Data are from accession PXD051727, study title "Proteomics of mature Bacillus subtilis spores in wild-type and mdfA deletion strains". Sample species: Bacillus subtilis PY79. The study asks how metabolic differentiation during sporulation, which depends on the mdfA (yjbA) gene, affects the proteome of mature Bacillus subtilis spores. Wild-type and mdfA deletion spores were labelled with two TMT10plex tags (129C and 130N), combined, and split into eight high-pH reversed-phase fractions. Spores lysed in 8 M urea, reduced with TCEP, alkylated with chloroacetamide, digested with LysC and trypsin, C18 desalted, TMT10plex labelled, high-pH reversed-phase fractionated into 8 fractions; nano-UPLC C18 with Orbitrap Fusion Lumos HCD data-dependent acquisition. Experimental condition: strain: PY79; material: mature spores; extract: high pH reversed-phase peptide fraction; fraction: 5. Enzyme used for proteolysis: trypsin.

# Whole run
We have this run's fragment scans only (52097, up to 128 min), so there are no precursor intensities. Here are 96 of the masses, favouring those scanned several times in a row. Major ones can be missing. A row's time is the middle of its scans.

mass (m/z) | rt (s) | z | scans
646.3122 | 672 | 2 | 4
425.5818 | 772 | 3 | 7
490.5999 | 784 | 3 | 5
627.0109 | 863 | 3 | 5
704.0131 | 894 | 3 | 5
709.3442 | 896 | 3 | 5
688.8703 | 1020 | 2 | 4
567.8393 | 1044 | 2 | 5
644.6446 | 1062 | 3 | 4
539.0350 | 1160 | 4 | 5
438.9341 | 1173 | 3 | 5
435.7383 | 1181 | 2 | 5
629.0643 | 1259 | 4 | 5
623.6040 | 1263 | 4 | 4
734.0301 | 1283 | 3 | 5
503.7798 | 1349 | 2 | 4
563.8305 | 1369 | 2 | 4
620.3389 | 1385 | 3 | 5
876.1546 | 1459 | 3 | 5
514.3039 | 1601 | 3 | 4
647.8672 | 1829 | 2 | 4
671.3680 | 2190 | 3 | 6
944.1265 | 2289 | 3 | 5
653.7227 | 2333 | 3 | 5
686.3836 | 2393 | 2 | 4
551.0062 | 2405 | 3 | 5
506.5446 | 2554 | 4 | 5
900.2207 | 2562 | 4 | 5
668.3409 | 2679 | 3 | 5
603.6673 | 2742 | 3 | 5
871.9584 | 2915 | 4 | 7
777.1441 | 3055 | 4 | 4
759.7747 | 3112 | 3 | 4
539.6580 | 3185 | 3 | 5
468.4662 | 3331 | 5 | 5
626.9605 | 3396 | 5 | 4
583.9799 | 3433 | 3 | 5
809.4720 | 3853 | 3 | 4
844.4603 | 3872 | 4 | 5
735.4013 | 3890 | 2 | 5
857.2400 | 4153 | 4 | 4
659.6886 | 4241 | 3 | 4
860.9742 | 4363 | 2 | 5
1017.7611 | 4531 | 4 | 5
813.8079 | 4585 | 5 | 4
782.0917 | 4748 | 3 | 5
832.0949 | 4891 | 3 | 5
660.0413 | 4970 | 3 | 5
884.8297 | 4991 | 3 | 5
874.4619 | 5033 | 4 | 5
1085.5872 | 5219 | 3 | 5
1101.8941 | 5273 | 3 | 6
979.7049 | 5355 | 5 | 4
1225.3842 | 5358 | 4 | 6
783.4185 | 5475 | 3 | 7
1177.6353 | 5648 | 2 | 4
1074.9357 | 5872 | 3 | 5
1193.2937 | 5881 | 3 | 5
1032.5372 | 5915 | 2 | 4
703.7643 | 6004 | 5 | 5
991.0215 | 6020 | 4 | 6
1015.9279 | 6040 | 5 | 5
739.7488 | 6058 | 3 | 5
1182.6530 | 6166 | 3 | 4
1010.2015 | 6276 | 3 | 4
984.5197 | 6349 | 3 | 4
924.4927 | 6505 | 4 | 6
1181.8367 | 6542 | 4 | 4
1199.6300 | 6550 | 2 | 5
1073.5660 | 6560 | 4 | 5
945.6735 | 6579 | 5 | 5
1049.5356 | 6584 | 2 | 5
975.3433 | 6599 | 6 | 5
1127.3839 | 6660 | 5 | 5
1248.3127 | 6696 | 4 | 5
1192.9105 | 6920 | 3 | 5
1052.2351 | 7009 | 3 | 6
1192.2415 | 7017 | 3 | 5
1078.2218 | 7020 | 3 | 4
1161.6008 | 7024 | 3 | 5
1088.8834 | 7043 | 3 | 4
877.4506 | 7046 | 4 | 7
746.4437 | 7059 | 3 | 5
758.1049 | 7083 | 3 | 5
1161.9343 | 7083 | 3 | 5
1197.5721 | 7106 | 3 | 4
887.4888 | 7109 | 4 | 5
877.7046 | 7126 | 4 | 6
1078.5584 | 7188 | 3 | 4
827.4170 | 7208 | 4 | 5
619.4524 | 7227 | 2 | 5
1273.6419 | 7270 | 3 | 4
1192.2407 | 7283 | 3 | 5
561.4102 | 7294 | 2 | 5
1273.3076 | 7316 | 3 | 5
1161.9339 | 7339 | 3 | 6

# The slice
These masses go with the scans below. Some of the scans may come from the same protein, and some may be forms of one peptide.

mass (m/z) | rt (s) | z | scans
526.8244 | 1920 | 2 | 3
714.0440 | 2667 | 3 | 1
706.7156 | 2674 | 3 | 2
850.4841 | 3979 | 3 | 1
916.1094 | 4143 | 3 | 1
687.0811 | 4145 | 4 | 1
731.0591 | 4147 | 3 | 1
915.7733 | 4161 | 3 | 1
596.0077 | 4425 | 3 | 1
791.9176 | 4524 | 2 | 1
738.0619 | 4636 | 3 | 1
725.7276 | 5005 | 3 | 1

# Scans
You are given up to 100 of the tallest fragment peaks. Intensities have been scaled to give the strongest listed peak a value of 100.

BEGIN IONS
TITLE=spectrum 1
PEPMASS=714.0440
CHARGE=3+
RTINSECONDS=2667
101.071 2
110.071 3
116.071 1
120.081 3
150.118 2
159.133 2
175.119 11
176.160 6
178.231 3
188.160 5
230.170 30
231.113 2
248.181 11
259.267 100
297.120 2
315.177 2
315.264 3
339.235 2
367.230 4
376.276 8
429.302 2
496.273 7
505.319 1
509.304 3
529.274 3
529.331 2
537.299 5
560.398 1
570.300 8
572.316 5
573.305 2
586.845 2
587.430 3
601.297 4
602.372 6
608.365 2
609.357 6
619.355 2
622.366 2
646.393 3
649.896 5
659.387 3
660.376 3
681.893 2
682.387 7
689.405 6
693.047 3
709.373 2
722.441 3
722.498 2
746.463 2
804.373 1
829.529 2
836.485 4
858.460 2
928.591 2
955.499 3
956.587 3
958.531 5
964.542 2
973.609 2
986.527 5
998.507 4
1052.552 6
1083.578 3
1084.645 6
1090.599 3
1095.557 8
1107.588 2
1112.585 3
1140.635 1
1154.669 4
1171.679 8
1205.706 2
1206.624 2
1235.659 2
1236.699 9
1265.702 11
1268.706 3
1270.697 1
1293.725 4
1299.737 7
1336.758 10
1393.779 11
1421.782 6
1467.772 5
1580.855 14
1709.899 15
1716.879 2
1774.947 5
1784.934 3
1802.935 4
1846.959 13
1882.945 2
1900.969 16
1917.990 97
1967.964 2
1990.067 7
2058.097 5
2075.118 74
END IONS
Possible identities: unknown

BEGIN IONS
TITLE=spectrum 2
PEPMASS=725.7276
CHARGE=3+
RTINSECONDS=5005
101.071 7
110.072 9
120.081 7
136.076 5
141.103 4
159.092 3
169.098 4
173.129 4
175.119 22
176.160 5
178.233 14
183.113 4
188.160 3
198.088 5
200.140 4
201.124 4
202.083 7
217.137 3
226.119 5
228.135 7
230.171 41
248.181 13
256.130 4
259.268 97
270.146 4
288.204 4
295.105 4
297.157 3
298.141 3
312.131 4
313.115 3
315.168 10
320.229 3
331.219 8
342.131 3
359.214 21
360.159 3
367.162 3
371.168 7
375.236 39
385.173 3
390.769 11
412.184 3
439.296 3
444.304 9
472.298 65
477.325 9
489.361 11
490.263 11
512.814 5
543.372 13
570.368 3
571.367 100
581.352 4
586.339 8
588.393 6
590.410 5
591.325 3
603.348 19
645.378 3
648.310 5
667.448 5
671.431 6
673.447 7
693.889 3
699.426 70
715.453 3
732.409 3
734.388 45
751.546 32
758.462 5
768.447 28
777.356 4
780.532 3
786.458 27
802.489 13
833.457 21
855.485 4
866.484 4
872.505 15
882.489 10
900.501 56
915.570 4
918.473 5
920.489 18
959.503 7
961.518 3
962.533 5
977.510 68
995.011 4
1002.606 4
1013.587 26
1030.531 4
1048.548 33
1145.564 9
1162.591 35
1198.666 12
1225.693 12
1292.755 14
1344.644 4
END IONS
Possible identities:
- [+229.1629]-ELVQSNLNAGSVMLDSLR, confident, 99%
From: Oxalate decarboxylase OxdD (oxdD, O34767)
Identified fragments:
101.071 immonium Q
173.129 internal SL-CO
175.119 y1
183.113 internal SL-H2O
200.140 internal VQ-CO
201.124 internal SL
202.083 internal SN
228.135 internal VQ
230.171 tag ion
288.204 y2
297.157 internal VQS-H2O
315.168 internal VQS
331.219 a1
359.214 b1
360.159 internal MLD
375.236 y3
444.304 a2
472.298 b2
490.263 y4
543.372 a3
571.367 b3
603.348 y5
671.431 a4
699.426 b4
734.388 y6
758.462 a5
768.447 b5-H2O
786.458 b5
833.457 y7
872.505 a6
882.489 b6-H2O
900.501 b6
920.489 y8
959.503 y9-H2O
977.510 y9
1013.587 b7
1030.531 y10-H2O
1048.548 y10
1145.564 y11-NH3
1162.591 y11
1198.666 b9

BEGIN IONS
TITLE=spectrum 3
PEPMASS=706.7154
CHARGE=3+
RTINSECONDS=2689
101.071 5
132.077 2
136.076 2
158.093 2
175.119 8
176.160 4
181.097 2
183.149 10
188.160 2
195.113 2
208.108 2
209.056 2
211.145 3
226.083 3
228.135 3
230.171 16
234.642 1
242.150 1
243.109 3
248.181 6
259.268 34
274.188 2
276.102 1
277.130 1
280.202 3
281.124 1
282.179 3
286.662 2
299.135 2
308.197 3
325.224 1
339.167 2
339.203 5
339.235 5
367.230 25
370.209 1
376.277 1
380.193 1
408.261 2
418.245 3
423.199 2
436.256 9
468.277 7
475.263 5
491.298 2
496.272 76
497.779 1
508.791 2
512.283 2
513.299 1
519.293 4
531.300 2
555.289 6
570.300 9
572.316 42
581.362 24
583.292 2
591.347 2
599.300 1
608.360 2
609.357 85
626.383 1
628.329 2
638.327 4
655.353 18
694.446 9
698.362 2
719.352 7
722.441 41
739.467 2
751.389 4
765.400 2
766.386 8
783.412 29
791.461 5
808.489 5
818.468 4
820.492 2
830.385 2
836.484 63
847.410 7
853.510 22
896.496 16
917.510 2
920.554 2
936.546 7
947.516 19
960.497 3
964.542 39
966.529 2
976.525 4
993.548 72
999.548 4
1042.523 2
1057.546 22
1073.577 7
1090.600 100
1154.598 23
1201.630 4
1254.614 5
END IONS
Possible identities:
- [+229.1629]-HELLNQPPIQM[+15.9949]PGGSVR, confident, 99%
From: Oxalate decarboxylase OxdD (oxdD, O34767)
Identified fragments:
101.071 immonium Q
158.093 y1-NH3
175.119 y1
183.149 internal PI-CO
195.113 internal PP
211.145 internal PI
228.135 internal LN
230.171 tag ion
242.150 internal IQ
243.109 internal NQ
274.188 y2
276.102 internal QM[+15.9949]
286.662 y6++
299.135 internal PGGS
308.197 internal PPI
339.203 internal PIQ
339.235 a1
367.230 b1
418.245 y4
436.256 internal QPPI
468.277 a2
475.263 y5
496.272 b2
531.300 b7++
555.289 y6-NH3
572.316 y6
581.362 a3
583.292 internal PPIQM[+15.9949]
591.347 b3-H2O
609.357 b3
655.353 y7-CH4SO
694.446 a4
719.352 y7
722.441 b4
765.400 b11-NH3++
783.412 y8-CH4SO
808.489 a5
818.468 b5-H2O
830.385 y8-NH3
836.484 b5
847.410 y8
896.496 y9-CH4SO
936.546 a6
947.516 b6-NH3
960.497 y9
964.542 b6
993.548 y10-CH4SO
1057.546 y10
1090.600 y11-CH4SO
1154.598 y11

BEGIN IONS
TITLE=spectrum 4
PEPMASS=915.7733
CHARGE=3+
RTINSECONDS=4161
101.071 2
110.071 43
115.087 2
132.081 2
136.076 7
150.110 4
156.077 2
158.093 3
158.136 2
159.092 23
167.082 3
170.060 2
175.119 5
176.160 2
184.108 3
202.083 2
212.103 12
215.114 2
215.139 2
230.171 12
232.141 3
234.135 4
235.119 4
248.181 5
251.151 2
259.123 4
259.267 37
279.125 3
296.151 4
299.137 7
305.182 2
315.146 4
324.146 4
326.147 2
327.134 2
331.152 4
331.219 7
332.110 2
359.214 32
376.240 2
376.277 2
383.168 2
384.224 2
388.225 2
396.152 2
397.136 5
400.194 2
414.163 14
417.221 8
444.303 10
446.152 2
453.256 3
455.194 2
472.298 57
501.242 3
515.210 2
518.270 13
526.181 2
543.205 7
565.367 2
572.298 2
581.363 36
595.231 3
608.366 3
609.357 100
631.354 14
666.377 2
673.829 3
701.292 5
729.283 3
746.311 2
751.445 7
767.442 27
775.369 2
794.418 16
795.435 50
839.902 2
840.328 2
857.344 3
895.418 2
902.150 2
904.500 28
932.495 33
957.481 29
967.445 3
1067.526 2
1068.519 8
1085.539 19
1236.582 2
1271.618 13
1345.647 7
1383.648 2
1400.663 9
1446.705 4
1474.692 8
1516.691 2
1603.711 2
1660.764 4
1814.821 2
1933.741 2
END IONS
Possible identities:
- [+229.1629]-ELHWHPNSDEWQYYLTGQGR, confident, 99%
From: Oxalate decarboxylase OxdD (oxdD, O34767)
Identified fragments:
101.071 immonium Q
110.071 immonium H
136.076 immonium Y
158.093 y1-NH3
159.092 immonium W
175.119 y1
184.108 internal PN-CO
202.083 internal NS
212.103 internal PN
215.114 y2-NH3
215.139 internal LT
230.171 tag ion
232.141 y2
235.119 internal HP
251.151 internal LH
296.151 internal HW-CO
299.137 internal PNS
305.182 b3++
315.146 internal WQ
324.146 internal HW
327.134 internal YY
331.219 a1
332.110 internal SDE
359.214 b1
400.194 y4-NH3
414.163 internal PNSD
417.221 y4
444.303 a2
446.152 internal NSDE
455.194 internal QYY
472.298 b2
501.242 y5-NH3
518.270 y5
543.205 internal PNSDE
572.298 b7++
581.363 a3
609.357 b3
631.354 y6
729.283 internal PNSDEW
767.442 a4
794.418 y7
795.435 b4
904.500 a5
932.495 b5
957.481 y8
967.445 b13-H2O++
1067.526 y9-H2O
1068.519 y9-NH3
1085.539 y9
1271.618 y10
1345.647 b9
1400.663 y11
1446.705 a10
1474.692 b10
1660.764 b11

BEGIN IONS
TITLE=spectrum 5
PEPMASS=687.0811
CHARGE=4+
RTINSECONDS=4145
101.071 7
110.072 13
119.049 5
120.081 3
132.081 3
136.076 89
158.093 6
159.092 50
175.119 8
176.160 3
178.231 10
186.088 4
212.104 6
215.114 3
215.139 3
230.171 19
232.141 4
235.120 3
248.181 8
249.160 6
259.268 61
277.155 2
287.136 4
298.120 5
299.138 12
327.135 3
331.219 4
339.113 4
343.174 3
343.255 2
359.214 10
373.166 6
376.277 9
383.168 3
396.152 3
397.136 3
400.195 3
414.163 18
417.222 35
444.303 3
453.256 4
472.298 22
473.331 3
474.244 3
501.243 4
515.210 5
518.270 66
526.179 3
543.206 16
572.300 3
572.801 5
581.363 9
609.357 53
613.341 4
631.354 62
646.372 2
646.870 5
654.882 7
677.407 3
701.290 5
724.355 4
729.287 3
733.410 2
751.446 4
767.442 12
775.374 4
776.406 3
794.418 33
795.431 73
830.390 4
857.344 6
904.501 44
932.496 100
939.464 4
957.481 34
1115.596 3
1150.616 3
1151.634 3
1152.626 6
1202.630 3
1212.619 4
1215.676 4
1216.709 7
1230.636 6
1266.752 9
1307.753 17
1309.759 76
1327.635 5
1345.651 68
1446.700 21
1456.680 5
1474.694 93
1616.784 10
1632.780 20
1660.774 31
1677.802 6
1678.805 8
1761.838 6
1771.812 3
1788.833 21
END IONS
Same neutral mass as scan 4, in a different charge state and at about the same time. The peaks in common include scan 4's b11, y1, y2, y4, y5, y6, y7 and y8.
Possible identities:
- [+229.1629]-ELHWHPNSDEWQYYLTGQGR, confident, 99%
From: Oxalate decarboxylase OxdD (oxdD, O34767)
Identified fragments:
101.071 immonium Q
110.072 immonium H
136.076 immonium Y
158.093 y1-NH3
159.092 immonium W
175.119 y1
186.088 internal GQ
212.104 internal PN
215.114 y2-NH3
215.139 internal LT
230.171 tag ion
232.141 y2
235.120 internal HP
249.160 internal YL-CO
277.155 internal YL
287.136 internal TGQ
299.138 internal PNS
327.135 internal YY
331.219 a1
343.174 y3-NH3
359.214 b1
400.195 y4-NH3
414.163 internal PNSD
417.222 y4
444.303 a2
472.298 b2
501.243 y5-NH3
518.270 y5
543.206 internal PNSDE
572.300 b7++
581.363 a3
609.357 b3
613.341 y6-H2O
631.354 y6
729.287 internal PNSDEW
767.442 a4
776.406 y7-H2O
794.418 y7
795.431 b4
904.501 a5
932.496 b5
939.464 y8-H2O
957.481 y8
1202.630 a8
1212.619 b8-H2O
1230.636 b8
1327.635 b9-H2O
1345.651 b9
1446.700 a10
1456.680 b10-H2O
1474.694 b10
1632.780 a11
1660.774 b11
1771.812 b12-NH3
1788.833 b12

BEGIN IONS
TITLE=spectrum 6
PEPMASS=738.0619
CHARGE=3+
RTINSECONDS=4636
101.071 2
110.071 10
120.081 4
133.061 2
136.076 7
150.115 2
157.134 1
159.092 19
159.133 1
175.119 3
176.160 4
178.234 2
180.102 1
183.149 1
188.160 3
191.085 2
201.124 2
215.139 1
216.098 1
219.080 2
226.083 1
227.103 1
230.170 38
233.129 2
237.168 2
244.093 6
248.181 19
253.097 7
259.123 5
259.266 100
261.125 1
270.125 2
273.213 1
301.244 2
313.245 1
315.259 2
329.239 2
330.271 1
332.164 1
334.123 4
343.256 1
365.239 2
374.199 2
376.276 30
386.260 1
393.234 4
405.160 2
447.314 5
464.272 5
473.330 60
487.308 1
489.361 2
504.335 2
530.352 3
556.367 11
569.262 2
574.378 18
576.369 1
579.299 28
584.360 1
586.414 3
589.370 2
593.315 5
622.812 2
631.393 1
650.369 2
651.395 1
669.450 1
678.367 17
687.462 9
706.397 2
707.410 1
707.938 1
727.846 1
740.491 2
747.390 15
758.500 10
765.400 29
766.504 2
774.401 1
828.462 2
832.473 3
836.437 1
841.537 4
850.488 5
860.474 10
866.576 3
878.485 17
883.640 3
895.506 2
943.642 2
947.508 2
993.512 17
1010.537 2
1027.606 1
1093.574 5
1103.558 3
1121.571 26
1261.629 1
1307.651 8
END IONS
Possible identities:
- [+229.1629]-YADVSLN[+0.9840]QWM[+15.9949]ALTPK[+229.1629], confident, 98%
From: Oxalate decarboxylase OxdD (oxdD, O34767)
Identified fragments:
101.071 immonium Q
136.076 immonium Y
159.092 immonium W
191.085 internal M[+15.9949]A-CO
201.124 internal SL
215.139 internal LT
216.098 internal N[+0.9840]Q-CO
219.080 internal M[+15.9949]A
230.170 tag ion
237.168 y2++
244.093 internal N[+0.9840]Q
332.164 internal M[+15.9949]AL
334.123 internal WM[+15.9949]
365.239 a1
376.276 y1
393.234 b1
405.160 internal WM[+15.9949]A
464.272 b2
473.330 y2
556.367 y3-H2O
574.378 y3
579.299 b3
650.369 a4
669.450 y4-H2O
678.367 b4
687.462 y4
740.491 y5-H2O
747.390 b5-H2O
758.500 y5
765.400 b5
841.537 y6-CH4SO
850.488 a6
860.474 b6-H2O
878.485 b6
993.512 b7
1093.574 a8
1103.558 b8-H2O
1121.571 b8
1307.651 b9

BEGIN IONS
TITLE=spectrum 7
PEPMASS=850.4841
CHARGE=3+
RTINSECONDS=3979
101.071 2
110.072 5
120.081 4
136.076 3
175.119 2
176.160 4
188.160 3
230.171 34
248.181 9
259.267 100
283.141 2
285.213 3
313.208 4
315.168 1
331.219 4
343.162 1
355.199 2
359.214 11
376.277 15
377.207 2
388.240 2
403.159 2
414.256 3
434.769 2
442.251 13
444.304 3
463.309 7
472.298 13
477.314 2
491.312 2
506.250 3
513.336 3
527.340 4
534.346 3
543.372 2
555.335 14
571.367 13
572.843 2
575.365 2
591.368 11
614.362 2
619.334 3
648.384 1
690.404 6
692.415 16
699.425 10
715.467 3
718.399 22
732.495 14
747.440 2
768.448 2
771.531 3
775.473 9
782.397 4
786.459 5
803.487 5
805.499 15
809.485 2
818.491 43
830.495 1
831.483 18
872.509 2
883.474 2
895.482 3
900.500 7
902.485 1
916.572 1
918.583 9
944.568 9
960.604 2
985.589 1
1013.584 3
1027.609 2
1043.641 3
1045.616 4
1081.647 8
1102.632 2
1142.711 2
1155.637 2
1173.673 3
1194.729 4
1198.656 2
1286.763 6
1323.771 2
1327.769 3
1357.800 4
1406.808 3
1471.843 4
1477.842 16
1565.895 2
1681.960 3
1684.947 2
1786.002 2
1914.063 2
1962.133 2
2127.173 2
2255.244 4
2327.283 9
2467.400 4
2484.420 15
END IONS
Possible identities:
- [+229.1629]-ELVQSNLNAGSVM[+15.9949]LDSLRK[+229.1629] with an M+1 precursor, confident, 98%
From: Oxalate decarboxylase OxdD (oxdD, O34767)
Identified fragments:
101.071 immonium Q
230.171 tag ion
331.219 a1
359.214 b1
376.277 y1
444.304 a2
472.298 b2
543.372 a3
571.367 b3
699.425 b4
715.467 y4-NH3
732.495 y4
768.448 b5-H2O
786.459 b5
830.495 y5-NH3
872.509 a6
883.474 b6-NH3
900.500 b6
960.604 y6
985.589 a7
1013.584 b7
1043.641 y7-CH4SO
1142.711 y8-CH4SO
1198.656 b9
1286.763 y10-CH4SO
1357.800 y11-CH4SO
1471.843 y12-CH4SO
1786.002 y15-CH4SO
1914.063 y16-CH4SO

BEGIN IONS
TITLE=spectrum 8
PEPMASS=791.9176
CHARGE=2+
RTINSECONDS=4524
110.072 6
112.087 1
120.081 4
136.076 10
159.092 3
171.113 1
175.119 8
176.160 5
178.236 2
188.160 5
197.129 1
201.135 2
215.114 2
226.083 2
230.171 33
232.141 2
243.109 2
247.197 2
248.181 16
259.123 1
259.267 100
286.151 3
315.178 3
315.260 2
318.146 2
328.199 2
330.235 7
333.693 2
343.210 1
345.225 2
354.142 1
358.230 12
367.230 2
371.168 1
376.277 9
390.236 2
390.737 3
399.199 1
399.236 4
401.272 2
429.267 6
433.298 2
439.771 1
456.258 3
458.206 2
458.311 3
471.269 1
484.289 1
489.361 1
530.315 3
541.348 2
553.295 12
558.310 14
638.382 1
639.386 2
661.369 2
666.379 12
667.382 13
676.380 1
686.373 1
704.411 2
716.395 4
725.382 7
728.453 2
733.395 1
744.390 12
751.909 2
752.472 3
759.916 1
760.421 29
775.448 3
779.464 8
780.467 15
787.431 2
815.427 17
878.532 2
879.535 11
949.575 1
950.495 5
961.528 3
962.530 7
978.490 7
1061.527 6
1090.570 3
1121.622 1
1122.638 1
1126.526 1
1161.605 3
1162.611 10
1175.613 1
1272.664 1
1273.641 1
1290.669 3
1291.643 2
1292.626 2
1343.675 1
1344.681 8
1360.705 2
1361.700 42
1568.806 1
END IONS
Possible identities:
- [+229.1629]-QAEWAYM[+15.9949]LLGR, confident, 99%
From: Oxalate decarboxylase OxdD (oxdD, O34767)
Identified fragments:
112.087 immonium R-NH3
136.076 immonium Y
159.092 immonium W
175.119 y1
215.114 y2-NH3
230.171 tag ion
232.141 y2
328.199 y3-NH3
330.235 a1
345.225 y3
358.230 b1
401.272 a2
429.267 b2
458.311 y4
530.315 a3
541.348 y5-CH4SO
558.310 b3
704.411 y6-CH4SO
716.395 a4
744.390 b4
759.916 precursor-CH4SO++
775.448 y7-CH4SO
787.431 a5
815.427 b5
950.495 a6
961.528 y8-CH4SO
978.490 b6
1061.527 b7-CH4SO
1090.570 y9-CH4SO
1161.605 y10-CH4SO

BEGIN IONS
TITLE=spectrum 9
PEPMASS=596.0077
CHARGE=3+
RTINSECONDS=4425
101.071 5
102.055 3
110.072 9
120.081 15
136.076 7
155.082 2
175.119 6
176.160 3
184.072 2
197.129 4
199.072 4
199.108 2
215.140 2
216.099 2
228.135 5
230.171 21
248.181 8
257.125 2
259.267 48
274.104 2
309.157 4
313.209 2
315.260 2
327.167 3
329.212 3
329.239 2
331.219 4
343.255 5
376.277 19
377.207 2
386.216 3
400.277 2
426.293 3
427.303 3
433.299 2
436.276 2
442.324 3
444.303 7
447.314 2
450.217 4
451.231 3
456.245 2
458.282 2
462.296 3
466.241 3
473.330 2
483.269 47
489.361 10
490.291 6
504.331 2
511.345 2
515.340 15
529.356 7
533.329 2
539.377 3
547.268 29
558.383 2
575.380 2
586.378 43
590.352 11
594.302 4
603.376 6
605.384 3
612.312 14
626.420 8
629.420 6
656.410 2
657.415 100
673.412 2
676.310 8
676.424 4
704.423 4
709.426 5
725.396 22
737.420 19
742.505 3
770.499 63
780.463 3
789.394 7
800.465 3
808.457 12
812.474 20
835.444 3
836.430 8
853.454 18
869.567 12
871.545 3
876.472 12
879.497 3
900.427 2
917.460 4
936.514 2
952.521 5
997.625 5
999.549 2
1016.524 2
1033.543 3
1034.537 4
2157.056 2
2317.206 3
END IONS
Possible identities:
- [+229.1629]-TIAAALVQIEPGAM[+15.9949]R, confident, 99%
From: Oxalate decarboxylase OxdD (oxdD, O34767)
Identified fragments:
101.071 immonium Q
102.055 immonium E
175.119 y1
230.171 tag ion
331.219 b1
386.216 y4-CH4SO
426.293 b2-H2O
444.303 b2
450.217 y4
483.269 y5-CH4SO
515.340 b3
547.268 y5
558.383 a4
586.378 b4
612.312 y6-CH4SO
629.420 a5
657.415 b5
676.310 y6
725.396 y7-CH4SO
742.505 a6
770.499 b6
789.394 y7
853.454 y8-CH4SO
869.567 b7
900.427 y8-NH3
917.460 y8
952.521 y9-CH4SO
997.625 b8
1016.524 y9

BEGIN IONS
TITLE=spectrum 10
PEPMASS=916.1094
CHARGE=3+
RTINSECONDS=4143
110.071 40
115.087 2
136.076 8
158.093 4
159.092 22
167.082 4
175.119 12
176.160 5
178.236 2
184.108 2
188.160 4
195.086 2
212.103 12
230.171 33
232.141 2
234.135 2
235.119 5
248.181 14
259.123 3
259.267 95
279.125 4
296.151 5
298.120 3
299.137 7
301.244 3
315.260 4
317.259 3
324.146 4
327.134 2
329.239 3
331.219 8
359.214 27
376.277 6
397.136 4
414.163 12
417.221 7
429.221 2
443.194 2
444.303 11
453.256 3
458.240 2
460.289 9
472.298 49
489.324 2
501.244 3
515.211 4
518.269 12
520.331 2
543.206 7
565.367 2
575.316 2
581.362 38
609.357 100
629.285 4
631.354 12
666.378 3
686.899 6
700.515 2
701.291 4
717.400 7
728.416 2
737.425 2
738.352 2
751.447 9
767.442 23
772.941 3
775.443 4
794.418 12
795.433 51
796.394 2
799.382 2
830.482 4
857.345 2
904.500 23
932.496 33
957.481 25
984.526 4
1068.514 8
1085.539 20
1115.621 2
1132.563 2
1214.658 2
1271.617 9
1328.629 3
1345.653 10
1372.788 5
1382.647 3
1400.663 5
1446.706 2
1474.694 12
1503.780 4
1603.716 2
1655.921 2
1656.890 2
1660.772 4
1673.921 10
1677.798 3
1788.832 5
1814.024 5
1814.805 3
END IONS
Possible identities:
- [+229.1629]-ELHWHPNSDEWQYYLTGQGR with an M+1 precursor, confident, 99%
From: Oxalate decarboxylase OxdD (oxdD, O34767)
Identified fragments:
110.071 immonium H
136.076 immonium Y
158.093 y1-NH3
159.092 immonium W
175.119 y1
184.108 internal PN-CO
212.103 internal PN
230.171 tag ion
232.141 y2
235.119 internal HP
296.151 internal HW-CO
299.137 internal PNS
324.146 internal HW
327.134 internal YY
331.219 a1
359.214 b1
414.163 internal PNSD
417.221 y4
444.303 a2
472.298 b2
501.244 y5-NH3
518.269 y5
543.206 internal PNSDE
581.362 a3
609.357 b3
631.354 y6
767.442 a4
794.418 y7
795.433 b4
904.500 a5
932.496 b5
957.481 y8
1068.514 y9-NH3
1085.539 y9
1271.617 y10
1328.629 b9-NH3
1345.653 b9
1382.647 y11-H2O
1400.663 y11
1446.706 a10
1474.694 b10
1660.772 b11
1788.832 b12

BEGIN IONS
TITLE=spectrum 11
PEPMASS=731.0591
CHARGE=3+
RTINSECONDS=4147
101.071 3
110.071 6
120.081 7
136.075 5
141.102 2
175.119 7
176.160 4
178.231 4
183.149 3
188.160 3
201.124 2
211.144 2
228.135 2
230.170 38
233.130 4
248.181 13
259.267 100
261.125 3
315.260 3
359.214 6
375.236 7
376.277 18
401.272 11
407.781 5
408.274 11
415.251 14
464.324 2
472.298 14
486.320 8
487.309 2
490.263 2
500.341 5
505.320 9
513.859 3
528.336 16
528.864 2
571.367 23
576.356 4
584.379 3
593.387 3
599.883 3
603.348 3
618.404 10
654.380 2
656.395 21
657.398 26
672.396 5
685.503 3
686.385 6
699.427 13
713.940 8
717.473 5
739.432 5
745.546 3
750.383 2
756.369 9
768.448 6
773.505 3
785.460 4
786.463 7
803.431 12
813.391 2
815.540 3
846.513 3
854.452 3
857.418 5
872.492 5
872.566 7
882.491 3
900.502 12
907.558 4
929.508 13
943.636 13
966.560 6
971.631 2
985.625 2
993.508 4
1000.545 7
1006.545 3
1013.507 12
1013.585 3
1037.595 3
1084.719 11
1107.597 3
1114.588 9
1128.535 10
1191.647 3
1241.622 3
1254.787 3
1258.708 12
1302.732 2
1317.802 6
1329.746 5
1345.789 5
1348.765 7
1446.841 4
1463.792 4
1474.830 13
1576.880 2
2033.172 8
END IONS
Relative to scan 2, the neutral mass is about 15.99 Da heavier. Shared peaks include scan 2's b4, b5, b6, b7, y1, y3, y4 and y5. Shifted by that mass: that scan's y6 to 750.383, y9 to 993.508.
Possible identities:
- [+229.1629]-ELVQSNLNAGSVM[+15.9949]LDSLR, fairly confident, 90%
From: Oxalate decarboxylase OxdD (oxdD, O34767)
Identified fragments:
101.071 immonium Q
175.119 y1
230.170 tag ion
359.214 b1
375.236 y3
472.298 b2
490.263 y4
571.367 b3
603.348 y5
686.385 y6-CH4SO
699.427 b4
750.383 y6
768.448 b5-H2O
786.463 b5
872.492 y8-CH4SO
882.491 b6-H2O
900.502 b6
929.508 y9-CH4SO
993.508 y9
1000.545 y10-CH4SO
1013.585 b7
1114.588 y11-CH4SO

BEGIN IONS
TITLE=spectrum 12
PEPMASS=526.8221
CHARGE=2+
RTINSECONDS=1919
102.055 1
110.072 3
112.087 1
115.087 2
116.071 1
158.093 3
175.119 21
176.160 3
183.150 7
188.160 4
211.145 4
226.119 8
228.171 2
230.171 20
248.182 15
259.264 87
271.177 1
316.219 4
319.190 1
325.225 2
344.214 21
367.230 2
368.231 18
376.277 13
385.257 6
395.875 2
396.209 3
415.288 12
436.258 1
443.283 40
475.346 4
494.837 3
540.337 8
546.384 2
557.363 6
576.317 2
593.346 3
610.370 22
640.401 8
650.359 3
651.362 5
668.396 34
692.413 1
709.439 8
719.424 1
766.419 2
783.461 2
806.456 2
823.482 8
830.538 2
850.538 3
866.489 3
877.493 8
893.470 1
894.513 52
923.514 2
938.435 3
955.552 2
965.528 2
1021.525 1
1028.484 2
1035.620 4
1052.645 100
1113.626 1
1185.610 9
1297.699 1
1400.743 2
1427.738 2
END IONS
Possible identities:
- [+229.1629]-NVPQPIR, confident, 99%
From: Oxalate decarboxylase OxdD (oxdD, O34767)
Identified fragments:
112.087 immonium R-NH3
158.093 y1-NH3
175.119 y1
230.171 tag ion
271.177 y2-NH3
316.219 a1
344.214 b1
368.231 y3-NH3
385.257 y3
415.288 a2
436.258 internal PQPI
443.283 b2
540.337 b3
593.346 y5-NH3
610.370 y5
640.401 a4
668.396 b4
692.413 y6-NH3
709.439 y6
1052.645 precursor

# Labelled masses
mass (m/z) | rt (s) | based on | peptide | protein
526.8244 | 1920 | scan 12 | [+229.1629]-NVPQPIR | oxdD
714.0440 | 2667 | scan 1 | unknown | -
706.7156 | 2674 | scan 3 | [+229.1629]-HELLNQPPIQM[+15.9949]PGGSVR | oxdD
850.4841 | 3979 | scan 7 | [+229.1629]-ELVQSNLNAGSVM[+15.9949]LDSLRK[+229.1629] with an M+1 precursor | oxdD
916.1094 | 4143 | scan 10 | [+229.1629]-ELHWHPNSDEWQYYLTGQGR with an M+1 precursor | oxdD
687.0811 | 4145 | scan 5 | [+229.1629]-ELHWHPNSDEWQYYLTGQGR | oxdD
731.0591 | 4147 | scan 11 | [+229.1629]-ELVQSNLNAGSVM[+15.9949]LDSLR | oxdD
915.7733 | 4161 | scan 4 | [+229.1629]-ELHWHPNSDEWQYYLTGQGR | oxdD
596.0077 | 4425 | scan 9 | [+229.1629]-TIAAALVQIEPGAM[+15.9949]R | oxdD
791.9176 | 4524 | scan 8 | [+229.1629]-QAEWAYM[+15.9949]LLGR | oxdD
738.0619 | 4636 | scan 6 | [+229.1629]-YADVSLN[+0.9840]QWM[+15.9949]ALTPK[+229.1629] | oxdD
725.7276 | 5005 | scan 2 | [+229.1629]-ELVQSNLNAGSVMLDSLR | oxdD

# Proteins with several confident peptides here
- Scans 2, 3, 4, 5, 6, 7, 8, 9, 10, 11 and 12: 8 peptides of Oxalate decarboxylase OxdD (oxdD, O34767). These scans cover residues 14-20, 108-118, 236-252, 264-298 and 348-381 of its 392 residues.